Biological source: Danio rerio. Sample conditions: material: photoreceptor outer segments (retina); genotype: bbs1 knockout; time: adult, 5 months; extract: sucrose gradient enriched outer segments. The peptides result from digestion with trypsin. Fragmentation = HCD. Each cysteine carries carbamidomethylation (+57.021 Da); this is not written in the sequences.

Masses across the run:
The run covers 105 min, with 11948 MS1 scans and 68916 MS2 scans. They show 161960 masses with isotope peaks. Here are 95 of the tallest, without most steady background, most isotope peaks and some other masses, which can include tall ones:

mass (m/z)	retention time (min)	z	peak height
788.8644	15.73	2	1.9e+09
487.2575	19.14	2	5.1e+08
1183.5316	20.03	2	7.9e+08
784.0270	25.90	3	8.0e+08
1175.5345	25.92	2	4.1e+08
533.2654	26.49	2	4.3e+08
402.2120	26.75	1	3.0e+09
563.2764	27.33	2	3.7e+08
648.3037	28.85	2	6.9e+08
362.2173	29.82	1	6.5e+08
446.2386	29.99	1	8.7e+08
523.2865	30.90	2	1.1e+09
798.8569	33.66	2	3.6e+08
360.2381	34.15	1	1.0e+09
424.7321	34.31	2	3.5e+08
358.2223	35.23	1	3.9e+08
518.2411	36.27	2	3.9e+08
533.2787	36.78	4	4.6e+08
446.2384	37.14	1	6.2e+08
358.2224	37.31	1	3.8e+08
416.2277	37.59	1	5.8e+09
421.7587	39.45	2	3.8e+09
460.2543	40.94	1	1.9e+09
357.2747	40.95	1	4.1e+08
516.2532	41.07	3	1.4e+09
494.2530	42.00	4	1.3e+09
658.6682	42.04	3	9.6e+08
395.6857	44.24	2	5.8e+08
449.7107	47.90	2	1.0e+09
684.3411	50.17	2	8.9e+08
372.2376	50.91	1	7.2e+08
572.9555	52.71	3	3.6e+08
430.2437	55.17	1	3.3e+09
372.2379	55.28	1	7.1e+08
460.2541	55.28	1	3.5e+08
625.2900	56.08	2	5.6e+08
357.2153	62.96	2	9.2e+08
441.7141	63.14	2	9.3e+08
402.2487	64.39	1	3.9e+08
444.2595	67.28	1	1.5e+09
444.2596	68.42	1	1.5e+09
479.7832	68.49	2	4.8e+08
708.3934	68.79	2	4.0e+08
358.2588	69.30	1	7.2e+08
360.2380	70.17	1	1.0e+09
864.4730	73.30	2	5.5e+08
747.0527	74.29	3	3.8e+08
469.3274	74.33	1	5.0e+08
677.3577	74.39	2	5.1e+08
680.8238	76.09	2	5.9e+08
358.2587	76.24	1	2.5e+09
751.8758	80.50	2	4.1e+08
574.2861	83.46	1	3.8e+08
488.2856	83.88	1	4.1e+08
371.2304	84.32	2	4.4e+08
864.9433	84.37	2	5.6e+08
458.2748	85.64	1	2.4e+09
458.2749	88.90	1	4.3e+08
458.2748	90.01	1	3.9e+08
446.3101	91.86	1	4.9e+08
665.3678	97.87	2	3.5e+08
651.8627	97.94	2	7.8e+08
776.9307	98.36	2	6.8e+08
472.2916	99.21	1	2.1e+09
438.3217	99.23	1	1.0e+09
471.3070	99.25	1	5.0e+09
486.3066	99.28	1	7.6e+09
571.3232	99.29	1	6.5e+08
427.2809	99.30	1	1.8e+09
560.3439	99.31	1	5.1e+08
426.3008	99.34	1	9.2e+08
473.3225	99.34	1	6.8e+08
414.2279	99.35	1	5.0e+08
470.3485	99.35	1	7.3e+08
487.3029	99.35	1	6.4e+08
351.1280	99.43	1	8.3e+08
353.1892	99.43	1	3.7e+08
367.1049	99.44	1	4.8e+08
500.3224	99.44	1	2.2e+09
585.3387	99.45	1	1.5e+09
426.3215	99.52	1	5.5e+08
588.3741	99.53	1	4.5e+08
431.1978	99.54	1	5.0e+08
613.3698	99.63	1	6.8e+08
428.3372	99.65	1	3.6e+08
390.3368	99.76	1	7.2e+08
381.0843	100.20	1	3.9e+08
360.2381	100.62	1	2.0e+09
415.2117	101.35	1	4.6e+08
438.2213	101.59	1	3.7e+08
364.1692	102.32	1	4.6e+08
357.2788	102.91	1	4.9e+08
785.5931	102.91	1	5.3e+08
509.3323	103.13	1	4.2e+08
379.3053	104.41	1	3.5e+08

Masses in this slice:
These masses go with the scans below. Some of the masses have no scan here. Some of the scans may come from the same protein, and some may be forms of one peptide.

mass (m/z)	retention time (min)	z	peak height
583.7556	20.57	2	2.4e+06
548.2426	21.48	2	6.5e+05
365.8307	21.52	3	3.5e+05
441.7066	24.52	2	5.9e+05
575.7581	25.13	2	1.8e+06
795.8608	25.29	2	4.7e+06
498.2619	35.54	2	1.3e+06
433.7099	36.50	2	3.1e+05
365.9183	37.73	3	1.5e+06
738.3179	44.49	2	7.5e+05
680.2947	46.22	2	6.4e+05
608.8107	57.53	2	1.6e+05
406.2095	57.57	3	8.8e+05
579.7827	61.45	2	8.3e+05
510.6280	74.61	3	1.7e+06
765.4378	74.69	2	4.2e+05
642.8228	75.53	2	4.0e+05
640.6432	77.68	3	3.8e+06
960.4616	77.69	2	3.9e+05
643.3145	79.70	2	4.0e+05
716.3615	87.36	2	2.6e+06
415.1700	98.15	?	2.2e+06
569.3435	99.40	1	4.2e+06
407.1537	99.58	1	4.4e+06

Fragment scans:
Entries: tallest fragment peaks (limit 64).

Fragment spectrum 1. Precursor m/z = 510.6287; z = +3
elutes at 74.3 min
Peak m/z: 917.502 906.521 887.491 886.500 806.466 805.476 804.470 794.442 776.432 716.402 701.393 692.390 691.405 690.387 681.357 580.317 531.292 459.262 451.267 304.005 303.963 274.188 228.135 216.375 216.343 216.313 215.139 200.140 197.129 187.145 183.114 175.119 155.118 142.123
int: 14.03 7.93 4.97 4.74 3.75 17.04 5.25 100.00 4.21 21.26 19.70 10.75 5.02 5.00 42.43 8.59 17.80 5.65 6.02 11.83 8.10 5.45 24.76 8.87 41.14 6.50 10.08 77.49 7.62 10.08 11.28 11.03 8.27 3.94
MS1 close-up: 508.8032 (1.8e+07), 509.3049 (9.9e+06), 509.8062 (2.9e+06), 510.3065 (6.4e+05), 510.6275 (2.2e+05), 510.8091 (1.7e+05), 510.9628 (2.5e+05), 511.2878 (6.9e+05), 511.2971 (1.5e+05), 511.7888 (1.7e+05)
Peptide: KPDLYVIGLQEVR - 99%
Source protein: Inositol polyphosphate 5-phosphatase Ka isoform X1 (inpp5ka, A0A8M3AHJ9)
Labelled peaks: 175.119 y1, 274.188 y2, 531.292 y4, 692.390 y12-H2O(2+), 701.393 y6, 716.402 b6, 886.500 b8

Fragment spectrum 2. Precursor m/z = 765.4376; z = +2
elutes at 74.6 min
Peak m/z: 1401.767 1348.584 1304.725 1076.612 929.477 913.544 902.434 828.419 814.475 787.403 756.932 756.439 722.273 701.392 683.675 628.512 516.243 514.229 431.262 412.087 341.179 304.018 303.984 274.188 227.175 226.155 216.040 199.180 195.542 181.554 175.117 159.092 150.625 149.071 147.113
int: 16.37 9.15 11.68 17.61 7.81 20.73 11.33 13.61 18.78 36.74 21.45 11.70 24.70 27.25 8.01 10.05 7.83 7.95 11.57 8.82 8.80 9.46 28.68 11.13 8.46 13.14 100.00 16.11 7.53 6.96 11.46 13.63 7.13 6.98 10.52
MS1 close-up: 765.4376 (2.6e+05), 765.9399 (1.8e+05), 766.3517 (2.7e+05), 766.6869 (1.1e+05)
Same neutral mass as scan 1, at another charge and at about the same time. Shared peaks include scan 1's y1, y2 and y6.
Peptide: KPDLYVIGLQEVR - 99%
Source protein: Inositol polyphosphate 5-phosphatase Ka isoform X1 (inpp5ka, A0A8M3AHJ9)
Labelled peaks: 175.117 y1, 226.155 b2, 274.188 y2, 341.179 b3, 701.392 y6, 756.439 precursor-H2O(2+), 756.932 precursor-NH3(2+), 814.475 y7, 913.544 y8, 1076.612 y9, 1304.725 y11, 1401.767 y12

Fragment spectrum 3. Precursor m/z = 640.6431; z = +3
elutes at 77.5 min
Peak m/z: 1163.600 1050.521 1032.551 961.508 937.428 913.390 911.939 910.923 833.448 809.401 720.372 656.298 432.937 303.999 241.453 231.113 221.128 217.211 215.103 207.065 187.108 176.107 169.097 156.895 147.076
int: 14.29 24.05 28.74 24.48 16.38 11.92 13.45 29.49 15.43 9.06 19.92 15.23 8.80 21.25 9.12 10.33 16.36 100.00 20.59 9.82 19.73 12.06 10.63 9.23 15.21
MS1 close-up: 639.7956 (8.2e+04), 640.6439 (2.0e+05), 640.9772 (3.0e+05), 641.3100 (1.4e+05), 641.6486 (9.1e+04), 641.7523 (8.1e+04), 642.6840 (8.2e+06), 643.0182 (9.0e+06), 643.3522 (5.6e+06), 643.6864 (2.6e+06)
Peptide: VDEFEHILDAQNFNTK - 90%
Source protein: Inositol polyphosphate 5-phosphatase Ka isoform X1 (inpp5ka, A0A8M3AHJ9)
Labelled peaks: 187.108 a2, 215.103 b2, 910.923 y15(2+), 937.428 y8, 1050.521 y9, 1163.600 y10

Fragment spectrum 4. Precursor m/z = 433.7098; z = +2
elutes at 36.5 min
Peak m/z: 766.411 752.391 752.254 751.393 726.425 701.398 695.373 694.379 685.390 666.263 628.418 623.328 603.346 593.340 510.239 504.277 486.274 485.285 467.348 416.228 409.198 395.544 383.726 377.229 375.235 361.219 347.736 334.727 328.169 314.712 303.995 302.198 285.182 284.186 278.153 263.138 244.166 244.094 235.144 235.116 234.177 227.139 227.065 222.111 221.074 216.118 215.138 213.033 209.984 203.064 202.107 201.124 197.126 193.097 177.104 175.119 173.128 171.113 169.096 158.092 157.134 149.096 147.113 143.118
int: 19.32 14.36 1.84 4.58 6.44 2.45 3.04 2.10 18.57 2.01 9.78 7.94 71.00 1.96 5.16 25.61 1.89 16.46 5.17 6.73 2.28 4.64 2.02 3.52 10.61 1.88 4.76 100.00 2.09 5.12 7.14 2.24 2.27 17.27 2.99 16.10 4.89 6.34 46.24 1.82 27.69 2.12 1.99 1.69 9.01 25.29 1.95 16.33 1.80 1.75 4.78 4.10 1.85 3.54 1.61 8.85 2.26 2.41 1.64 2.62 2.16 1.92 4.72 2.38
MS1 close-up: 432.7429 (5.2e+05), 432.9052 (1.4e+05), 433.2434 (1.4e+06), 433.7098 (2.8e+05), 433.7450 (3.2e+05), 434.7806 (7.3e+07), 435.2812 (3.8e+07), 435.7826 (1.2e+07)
Peptide: DQLTMMK - 90%
Source protein: Inositol polyphosphate 5-phosphatase Ka isoform X1 (inpp5ka, A0A8M3AHJ9)
Labelled peaks: 147.113 y1, 227.065 b2-NH3, 244.094 b2, 278.153 y2, 409.198 y3, 510.239 y4, 623.328 y5, 751.393 y6

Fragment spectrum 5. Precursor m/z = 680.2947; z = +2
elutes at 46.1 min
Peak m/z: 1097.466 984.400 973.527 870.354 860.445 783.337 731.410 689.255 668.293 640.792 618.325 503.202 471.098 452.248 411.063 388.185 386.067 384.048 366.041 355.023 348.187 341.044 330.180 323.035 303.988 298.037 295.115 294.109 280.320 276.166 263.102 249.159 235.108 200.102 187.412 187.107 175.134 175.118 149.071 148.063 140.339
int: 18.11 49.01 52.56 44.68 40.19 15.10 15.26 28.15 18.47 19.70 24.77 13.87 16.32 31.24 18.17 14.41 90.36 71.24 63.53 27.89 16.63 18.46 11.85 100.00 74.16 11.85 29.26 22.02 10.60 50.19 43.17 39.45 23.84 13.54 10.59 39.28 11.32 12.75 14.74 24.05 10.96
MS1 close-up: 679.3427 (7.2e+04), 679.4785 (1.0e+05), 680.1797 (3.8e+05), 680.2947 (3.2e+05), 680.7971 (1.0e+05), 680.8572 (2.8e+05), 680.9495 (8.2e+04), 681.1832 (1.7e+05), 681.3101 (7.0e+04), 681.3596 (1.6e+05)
Peptide: FDLNSDNYDTR - 99%
Source protein: Inositol polyphosphate 5-phosphatase Ka isoform X1 (inpp5ka, A0A8M3AHJ9)
Labelled peaks: 175.118 y1, 235.108 a2, 263.102 b2, 276.166 y2, 348.187 a3, 668.293 y5, 783.337 y6, 870.354 y7, 984.400 y8, 1097.466 y9

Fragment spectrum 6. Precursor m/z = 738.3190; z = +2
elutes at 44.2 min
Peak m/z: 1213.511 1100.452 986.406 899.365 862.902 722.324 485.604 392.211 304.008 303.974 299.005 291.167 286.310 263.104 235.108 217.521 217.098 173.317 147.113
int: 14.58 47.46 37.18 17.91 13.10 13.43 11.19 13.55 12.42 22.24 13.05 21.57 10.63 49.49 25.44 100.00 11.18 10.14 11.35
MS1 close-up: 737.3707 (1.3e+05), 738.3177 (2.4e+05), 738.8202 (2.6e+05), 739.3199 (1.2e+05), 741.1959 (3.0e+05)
Peptide: FDLNSDNYDTSGK - 99%
Source protein: a variant or close relative of Inositol polyphosphate 5-phosphatase Ka isoform X1 (inpp5ka, A0A8M3AHJ9)
Labelled peaks: 147.113 y1, 235.108 a2, 263.104 b2, 291.167 y3, 392.211 y4, 899.365 y8, 986.406 y9, 1100.452 y10, 1213.511 y11

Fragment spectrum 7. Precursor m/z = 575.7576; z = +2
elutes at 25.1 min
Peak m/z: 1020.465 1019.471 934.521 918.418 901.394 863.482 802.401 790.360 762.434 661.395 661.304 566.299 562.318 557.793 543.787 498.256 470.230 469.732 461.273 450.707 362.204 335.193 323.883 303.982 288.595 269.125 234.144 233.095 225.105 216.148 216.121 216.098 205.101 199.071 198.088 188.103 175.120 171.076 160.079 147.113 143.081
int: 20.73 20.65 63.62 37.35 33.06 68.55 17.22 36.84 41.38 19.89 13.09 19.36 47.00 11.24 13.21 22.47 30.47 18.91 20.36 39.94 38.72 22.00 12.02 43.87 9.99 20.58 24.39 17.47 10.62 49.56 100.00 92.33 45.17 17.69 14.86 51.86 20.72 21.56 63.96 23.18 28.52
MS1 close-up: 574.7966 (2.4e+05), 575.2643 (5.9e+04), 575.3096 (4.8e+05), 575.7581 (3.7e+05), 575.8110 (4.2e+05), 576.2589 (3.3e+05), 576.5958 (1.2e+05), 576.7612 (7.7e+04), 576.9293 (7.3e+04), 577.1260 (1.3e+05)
Peptide: MTQEYYTSK - 99%
Source protein: Inositol polyphosphate 5-phosphatase Ka isoform X1 (inpp5ka, A0A8M3AHJ9)
Labelled peaks: 147.113 y1, 205.101 a2, 233.095 b2, 234.144 y2, 335.193 y3, 450.707 y7-H2O(2+), 498.256 y4, 790.360 y6, 901.394 y7-NH3, 918.418 y7, 1019.471 y8

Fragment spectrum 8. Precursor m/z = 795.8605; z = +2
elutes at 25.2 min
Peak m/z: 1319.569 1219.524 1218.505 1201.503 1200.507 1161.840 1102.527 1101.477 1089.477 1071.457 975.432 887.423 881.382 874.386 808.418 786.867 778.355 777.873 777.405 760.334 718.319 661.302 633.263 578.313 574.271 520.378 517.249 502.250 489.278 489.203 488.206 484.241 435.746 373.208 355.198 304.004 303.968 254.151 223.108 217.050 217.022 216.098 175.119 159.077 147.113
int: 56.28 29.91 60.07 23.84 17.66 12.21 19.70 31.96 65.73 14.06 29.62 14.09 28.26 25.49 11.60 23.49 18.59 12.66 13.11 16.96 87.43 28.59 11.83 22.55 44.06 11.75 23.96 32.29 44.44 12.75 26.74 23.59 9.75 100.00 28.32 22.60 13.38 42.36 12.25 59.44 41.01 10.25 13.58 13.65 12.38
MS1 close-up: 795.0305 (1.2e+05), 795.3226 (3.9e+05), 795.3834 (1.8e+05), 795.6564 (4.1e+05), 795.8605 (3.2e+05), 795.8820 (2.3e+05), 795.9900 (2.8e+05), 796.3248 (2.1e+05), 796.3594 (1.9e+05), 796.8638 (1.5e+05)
Peptide: ASLTENTNEEEPEK - 99%
Source protein: Inositol polyphosphate 5-phosphatase Ka isoform X1 (inpp5ka, A0A8M3AHJ9)
Labelled peaks: 147.113 y1, 159.077 b2, 216.098 int NT, 254.151 b3-H2O, 355.198 b4-H2O, 373.208 b4, 484.241 b5-H2O, 502.250 b5, 760.334 y6, 786.867 precursor-H2O(2+), 874.386 y7, 975.432 y8, 1071.457 b10-H2O, 1089.477 b10, 1200.507 b11-H2O, 1201.503 b11-NH3, 1218.505 b11, 1319.569 y11

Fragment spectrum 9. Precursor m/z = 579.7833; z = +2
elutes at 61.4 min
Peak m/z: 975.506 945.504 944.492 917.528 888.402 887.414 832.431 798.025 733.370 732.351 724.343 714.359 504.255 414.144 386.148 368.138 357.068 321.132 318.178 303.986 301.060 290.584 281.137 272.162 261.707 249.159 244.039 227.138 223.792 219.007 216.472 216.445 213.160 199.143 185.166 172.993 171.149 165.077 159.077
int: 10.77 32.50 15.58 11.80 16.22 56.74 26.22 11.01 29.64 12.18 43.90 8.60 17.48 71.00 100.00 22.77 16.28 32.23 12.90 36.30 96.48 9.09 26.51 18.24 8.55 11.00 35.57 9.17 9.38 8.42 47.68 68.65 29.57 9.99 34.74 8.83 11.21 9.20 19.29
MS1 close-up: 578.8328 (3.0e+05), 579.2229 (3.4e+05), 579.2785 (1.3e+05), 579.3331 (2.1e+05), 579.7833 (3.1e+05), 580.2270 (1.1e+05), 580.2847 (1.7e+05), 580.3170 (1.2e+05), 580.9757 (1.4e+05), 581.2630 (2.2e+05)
Peptide: TGLYGYWGNK - 99%
Source protein: Inositol polyphosphate 5-phosphatase Ka isoform X1 (inpp5ka, A0A8M3AHJ9)
Labelled peaks: 159.077 b2, 272.162 b3, 318.178 y3, 504.255 y4, 724.343 y6, 887.414 y7

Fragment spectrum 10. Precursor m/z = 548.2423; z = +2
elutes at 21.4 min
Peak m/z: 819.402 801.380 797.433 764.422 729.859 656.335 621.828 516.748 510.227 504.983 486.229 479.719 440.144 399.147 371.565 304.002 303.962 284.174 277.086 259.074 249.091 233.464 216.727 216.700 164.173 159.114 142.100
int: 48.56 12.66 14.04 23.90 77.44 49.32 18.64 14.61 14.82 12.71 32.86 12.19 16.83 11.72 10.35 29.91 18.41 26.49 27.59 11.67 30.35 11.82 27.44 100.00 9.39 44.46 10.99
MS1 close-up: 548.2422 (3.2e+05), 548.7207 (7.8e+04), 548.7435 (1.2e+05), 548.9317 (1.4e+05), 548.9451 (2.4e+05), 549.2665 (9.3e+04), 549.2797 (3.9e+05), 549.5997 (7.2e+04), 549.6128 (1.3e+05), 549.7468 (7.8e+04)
Peptide: M(ox)EYGISDHK - 98%
Source protein: Inositol polyphosphate 5-phosphatase Ka isoform X1 (inpp5ka, A0A8M3AHJ9)
Labelled peaks: 249.091 a2, 259.074 b2-H2O, 277.086 b2, 284.174 y2, 440.144 b3, 486.229 y4, 656.335 y6, 801.380 y7-H2O, 819.402 y7

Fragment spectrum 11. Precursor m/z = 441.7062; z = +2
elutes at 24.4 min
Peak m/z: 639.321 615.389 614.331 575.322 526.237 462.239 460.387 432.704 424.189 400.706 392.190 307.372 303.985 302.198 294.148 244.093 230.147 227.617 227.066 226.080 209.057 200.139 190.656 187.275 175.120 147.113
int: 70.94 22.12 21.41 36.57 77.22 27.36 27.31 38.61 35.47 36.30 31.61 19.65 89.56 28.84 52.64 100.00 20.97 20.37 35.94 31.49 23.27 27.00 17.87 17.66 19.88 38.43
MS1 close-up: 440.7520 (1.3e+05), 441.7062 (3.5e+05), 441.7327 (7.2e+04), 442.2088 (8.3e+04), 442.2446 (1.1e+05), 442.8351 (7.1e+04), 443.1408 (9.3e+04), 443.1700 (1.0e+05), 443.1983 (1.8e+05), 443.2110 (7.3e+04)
Against scan 4, the neutral mass is about 15.99 Da heavier. Recurring here: scan 4's b2 and y1. Moved by the same mass: scan 4's y2 to 294.148, y4 to 526.237, y5 to 639.321.
Peptide: DQLTMM(ox)K - 85% / DQLTM(ox)MK - 10%
Source protein: Inositol polyphosphate 5-phosphatase Ka isoform X1 (inpp5ka, A0A8M3AHJ9)
Labelled peaks (top candidate): 147.113 y1, 226.080 b2-H2O, 227.066 b2-NH3, 244.093 b2, 294.148 y2, 432.704 precursor-H2O(2+), 462.239 y4-CH4SO, 526.237 y4, 575.322 y5-CH4SO, 639.321 y5

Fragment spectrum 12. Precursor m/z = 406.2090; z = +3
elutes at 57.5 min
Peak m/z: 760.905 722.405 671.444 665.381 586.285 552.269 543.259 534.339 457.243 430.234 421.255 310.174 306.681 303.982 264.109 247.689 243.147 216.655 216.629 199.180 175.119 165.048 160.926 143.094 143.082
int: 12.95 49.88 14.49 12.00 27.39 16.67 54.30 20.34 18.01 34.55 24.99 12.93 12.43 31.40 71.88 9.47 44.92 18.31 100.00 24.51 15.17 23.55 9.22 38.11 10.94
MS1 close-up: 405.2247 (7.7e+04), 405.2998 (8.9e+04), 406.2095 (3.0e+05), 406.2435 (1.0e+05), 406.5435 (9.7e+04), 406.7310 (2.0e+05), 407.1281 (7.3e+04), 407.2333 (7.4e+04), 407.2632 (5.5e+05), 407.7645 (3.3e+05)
Peptide: IEDHGMLFVR - 99%
Source protein: Inositol polyphosphate 5-phosphatase Ka isoform X1 (inpp5ka, A0A8M3AHJ9)
Labelled peaks: 175.119 y1, 421.255 y3, 430.234 y7(2+), 534.339 y4, 543.259 y9-H2O(2+), 552.269 y9(2+), 665.381 y5, 722.405 y6

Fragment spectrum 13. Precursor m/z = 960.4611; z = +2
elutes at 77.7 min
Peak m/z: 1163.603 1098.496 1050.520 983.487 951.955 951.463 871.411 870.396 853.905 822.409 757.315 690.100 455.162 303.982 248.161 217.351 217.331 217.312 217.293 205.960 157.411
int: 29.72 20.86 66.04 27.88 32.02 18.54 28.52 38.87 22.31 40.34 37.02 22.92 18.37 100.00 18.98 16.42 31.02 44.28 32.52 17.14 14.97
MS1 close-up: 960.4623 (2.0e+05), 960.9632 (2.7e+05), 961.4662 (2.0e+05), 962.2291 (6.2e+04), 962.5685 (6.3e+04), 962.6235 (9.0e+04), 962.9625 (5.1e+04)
Peptide: VDEFEHILDAQNFNTK - 90%
Source protein: Inositol polyphosphate 5-phosphatase Ka isoform X1 (inpp5ka, A0A8M3AHJ9)
Labelled peaks: 248.161 y2, 757.315 b6, 822.409 y7, 870.396 b7, 951.463 precursor-H2O(2+), 951.955 precursor-NH3(2+), 983.487 b8, 1050.520 y9, 1098.496 b9, 1163.603 y10

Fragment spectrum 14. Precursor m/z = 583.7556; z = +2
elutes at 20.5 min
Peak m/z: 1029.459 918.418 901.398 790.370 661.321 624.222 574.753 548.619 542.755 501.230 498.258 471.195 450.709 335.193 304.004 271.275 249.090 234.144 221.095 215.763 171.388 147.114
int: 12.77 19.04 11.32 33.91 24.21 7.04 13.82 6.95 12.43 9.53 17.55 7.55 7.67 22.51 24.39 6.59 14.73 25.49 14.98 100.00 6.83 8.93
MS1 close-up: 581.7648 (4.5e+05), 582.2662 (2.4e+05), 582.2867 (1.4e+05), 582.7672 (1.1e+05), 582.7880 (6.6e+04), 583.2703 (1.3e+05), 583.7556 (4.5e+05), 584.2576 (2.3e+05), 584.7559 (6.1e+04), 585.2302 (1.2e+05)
Relative to scan 7, the neutral mass is about 16.00 Da heavier. Shared peaks include scan 7's y1, y2, y3, y4, y6 and y7. Moved by the same mass: scan 7's b2 to 249.090.
Peptide: M(ox)TQEYYTSK - 99%
Source protein: Inositol polyphosphate 5-phosphatase Ka isoform X1 (inpp5ka, A0A8M3AHJ9)
Labelled peaks: 147.114 y1, 221.095 a2, 234.144 y2, 249.090 b2, 335.193 y3, 450.709 y7-H2O(2+), 498.258 y4, 501.230 y8-H2O(2+), 574.753 precursor-H2O(2+), 661.321 y5, 790.370 y6, 901.398 y7-NH3, 918.418 y7

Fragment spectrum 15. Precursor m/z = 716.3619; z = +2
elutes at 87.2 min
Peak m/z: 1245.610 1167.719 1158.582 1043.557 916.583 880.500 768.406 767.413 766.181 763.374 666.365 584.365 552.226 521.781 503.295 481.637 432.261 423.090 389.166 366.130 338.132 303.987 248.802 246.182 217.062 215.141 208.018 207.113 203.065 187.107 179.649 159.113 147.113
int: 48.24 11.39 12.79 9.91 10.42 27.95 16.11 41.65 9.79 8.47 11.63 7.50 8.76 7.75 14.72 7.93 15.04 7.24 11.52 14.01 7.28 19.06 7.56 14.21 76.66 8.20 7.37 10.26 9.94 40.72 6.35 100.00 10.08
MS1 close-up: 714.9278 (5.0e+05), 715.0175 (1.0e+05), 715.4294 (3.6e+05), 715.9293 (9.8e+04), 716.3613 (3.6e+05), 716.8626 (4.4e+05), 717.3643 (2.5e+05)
Peptide: SVSDYITYAWVK - 99%
Source protein: Inositol polyphosphate 5-phosphatase Ka isoform X1 (inpp5ka, A0A8M3AHJ9)
Labelled peaks: 147.113 y1, 159.113 a2, 187.107 b2, 203.065 int SD, 215.141 int IT, 246.182 y2, 366.130 int SDY, 389.166 b4, 432.261 y3, 503.295 y4, 552.226 b5, 666.365 y5, 767.413 y6, 880.500 y7, 1043.557 y8, 1158.582 y9, 1245.610 y10

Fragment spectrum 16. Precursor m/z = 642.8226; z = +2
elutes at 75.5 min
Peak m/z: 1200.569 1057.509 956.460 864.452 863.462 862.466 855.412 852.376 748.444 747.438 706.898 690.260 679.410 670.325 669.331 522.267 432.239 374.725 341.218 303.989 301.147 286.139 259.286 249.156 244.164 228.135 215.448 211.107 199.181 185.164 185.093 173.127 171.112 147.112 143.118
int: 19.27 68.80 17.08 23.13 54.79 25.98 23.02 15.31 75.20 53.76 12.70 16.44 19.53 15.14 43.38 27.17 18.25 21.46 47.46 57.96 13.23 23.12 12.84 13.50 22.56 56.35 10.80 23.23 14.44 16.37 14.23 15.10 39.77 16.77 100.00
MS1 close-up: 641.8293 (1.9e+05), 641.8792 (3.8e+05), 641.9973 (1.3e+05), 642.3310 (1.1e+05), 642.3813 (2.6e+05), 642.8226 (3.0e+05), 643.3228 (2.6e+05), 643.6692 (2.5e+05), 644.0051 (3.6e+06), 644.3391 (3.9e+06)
Peptide: VQTTWFGFNGK - 99%
Source protein: Inositol polyphosphate 5-phosphatase Ka isoform X1 (inpp5ka, A0A8M3AHJ9)
Labelled peaks: 147.112 y1, 211.107 b2-NH3, 228.135 b2, 301.147 y3-NH3, 522.267 y5, 669.331 y6, 855.412 y7, 956.460 y8, 1057.509 y9

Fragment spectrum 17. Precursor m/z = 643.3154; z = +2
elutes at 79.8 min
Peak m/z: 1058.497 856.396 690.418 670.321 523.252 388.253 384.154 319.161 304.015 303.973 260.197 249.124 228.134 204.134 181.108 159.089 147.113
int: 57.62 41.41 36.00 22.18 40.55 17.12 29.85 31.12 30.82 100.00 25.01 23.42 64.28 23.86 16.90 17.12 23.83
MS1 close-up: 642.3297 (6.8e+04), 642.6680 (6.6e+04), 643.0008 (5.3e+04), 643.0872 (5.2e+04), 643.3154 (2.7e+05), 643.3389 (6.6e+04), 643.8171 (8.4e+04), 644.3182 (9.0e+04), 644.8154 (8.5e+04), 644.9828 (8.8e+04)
Compared with scan 16, this peptide measures about 0.99 Da heavier. The peaks in common include scan 16's b2 and y1. Moved by the same mass: scan 16's y5 to 523.252, y6 to 670.321, y7 to 856.396, y9 to 1058.497.
Peptide: VQTTWFGFN(deam)GK - 98%
Source protein: Inositol polyphosphate 5-phosphatase Ka isoform X1 (inpp5ka, A0A8M3AHJ9)
Labelled peaks: 147.113 y1, 159.089 imm(W), 204.134 y2, 228.134 b2, 319.161 y3, 523.252 y5, 670.321 y6, 856.396 y7, 1058.497 y9

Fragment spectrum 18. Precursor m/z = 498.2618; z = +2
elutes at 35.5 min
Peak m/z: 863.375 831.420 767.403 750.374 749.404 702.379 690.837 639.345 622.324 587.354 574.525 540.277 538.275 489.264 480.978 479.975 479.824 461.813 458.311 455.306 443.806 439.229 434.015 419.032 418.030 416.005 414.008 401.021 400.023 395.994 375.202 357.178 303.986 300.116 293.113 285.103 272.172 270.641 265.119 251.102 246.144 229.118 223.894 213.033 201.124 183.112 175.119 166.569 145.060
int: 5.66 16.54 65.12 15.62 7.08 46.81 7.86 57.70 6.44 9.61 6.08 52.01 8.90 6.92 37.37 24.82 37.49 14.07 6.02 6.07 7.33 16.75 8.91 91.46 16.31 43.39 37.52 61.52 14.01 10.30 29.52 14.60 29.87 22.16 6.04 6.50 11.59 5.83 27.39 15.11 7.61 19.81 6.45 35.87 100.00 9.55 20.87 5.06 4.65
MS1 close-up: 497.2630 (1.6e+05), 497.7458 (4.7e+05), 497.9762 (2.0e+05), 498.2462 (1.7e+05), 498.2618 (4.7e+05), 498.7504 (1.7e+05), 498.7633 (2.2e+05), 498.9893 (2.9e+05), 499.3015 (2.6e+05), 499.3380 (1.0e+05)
Peptide: DIQVTYTR - 99%
Source protein: Inositol polyphosphate 5-phosphatase Ka isoform X1 (inpp5ka, A0A8M3AHJ9)
Labelled peaks: 175.119 y1, 201.124 a2, 229.118 b2, 270.641 y4(2+), 357.178 b3, 375.202 y6-H2O(2+), 439.229 y3, 540.277 y4, 622.324 y5-NH3, 639.345 y5, 750.374 y6-NH3, 767.403 y6

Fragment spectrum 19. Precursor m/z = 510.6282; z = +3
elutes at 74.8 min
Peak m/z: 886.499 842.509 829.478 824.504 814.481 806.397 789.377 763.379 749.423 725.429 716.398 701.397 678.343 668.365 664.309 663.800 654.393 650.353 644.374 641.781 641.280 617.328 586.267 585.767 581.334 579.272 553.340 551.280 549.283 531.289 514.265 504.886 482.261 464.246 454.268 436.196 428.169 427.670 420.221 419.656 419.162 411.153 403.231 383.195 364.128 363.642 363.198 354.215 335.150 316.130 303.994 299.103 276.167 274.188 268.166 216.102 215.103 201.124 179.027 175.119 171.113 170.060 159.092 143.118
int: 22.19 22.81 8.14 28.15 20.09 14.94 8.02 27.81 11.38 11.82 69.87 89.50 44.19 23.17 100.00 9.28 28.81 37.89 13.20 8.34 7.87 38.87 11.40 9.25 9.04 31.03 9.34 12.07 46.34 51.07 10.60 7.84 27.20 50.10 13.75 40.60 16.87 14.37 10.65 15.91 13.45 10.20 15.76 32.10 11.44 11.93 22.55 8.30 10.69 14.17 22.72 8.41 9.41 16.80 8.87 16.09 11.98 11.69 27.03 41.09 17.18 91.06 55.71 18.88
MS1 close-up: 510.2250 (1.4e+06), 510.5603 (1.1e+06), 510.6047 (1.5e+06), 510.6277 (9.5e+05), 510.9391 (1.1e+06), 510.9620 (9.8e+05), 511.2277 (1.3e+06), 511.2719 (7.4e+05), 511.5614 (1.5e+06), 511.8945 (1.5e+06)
Same precursor as scan 1. Recurring here: that scan's b6, b8, y1, y2, y4 and y6.
Peptide: KPDLYVIGLQEVR - 99%
Source protein: Inositol polyphosphate 5-phosphatase Ka isoform X1 (inpp5ka, A0A8M3AHJ9)
Labelled peaks: 175.119 y1, 274.188 y2, 403.231 y3, 454.268 b4, 514.265 y4-NH3, 531.289 y4, 617.328 b5, 644.374 y5, 701.397 y6, 716.398 b6, 814.481 y7, 829.478 b7, 886.499 b8
Further peaks fit a co-eluting peptide: VPVADVSVVDLTCR (3+, m/z 510.60): 335.150 y2, 436.196 y3, 482.261 b5, 549.283 y4, 581.334 b6, 664.309 y5, 668.365 b7, 763.379 y6

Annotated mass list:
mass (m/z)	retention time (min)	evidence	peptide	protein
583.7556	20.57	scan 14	M(ox)TQEYYTSK	inpp5ka
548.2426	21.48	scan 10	M(ox)EYGISDHK	inpp5ka
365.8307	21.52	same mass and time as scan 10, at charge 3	M(ox)EYGISDHK	inpp5ka
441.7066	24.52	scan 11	DQLTMM(ox)K (site uncertain)	inpp5ka
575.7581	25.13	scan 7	MTQEYYTSK	inpp5ka
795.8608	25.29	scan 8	ASLTENTNEEEPEK	inpp5ka
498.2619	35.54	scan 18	DIQVTYTR	inpp5ka
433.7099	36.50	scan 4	DQLTMMK	inpp5ka
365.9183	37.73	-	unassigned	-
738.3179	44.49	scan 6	FDLNSDNYDTSGK	a variant or close relative of inpp5ka
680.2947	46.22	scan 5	FDLNSDNYDTR	inpp5ka
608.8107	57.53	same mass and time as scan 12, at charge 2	IEDHGMLFVR	inpp5ka
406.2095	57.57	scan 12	IEDHGMLFVR	inpp5ka
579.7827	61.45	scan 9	TGLYGYWGNK	inpp5ka
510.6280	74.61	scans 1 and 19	KPDLYVIGLQEVR	inpp5ka
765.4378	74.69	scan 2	KPDLYVIGLQEVR	inpp5ka
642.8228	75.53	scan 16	VQTTWFGFNGK	inpp5ka
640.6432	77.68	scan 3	VDEFEHILDAQNFNTK	inpp5ka
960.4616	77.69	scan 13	VDEFEHILDAQNFNTK	inpp5ka
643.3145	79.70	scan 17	VQTTWFGFN(deam)GK	inpp5ka
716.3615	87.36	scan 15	SVSDYITYAWVK	inpp5ka
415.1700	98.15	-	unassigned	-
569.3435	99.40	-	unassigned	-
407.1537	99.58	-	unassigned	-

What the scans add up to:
- Scans 1, 2, 3, 4, 5, 6, 7, 8, 9, 10, 11, 12, 13, 14, 15, 16, 17, 18 and 19: 13 peptides of Inositol polyphosphate 5-phosphatase Ka isoform X1 (inpp5ka, A0A8M3AHJ9) or of its close relatives.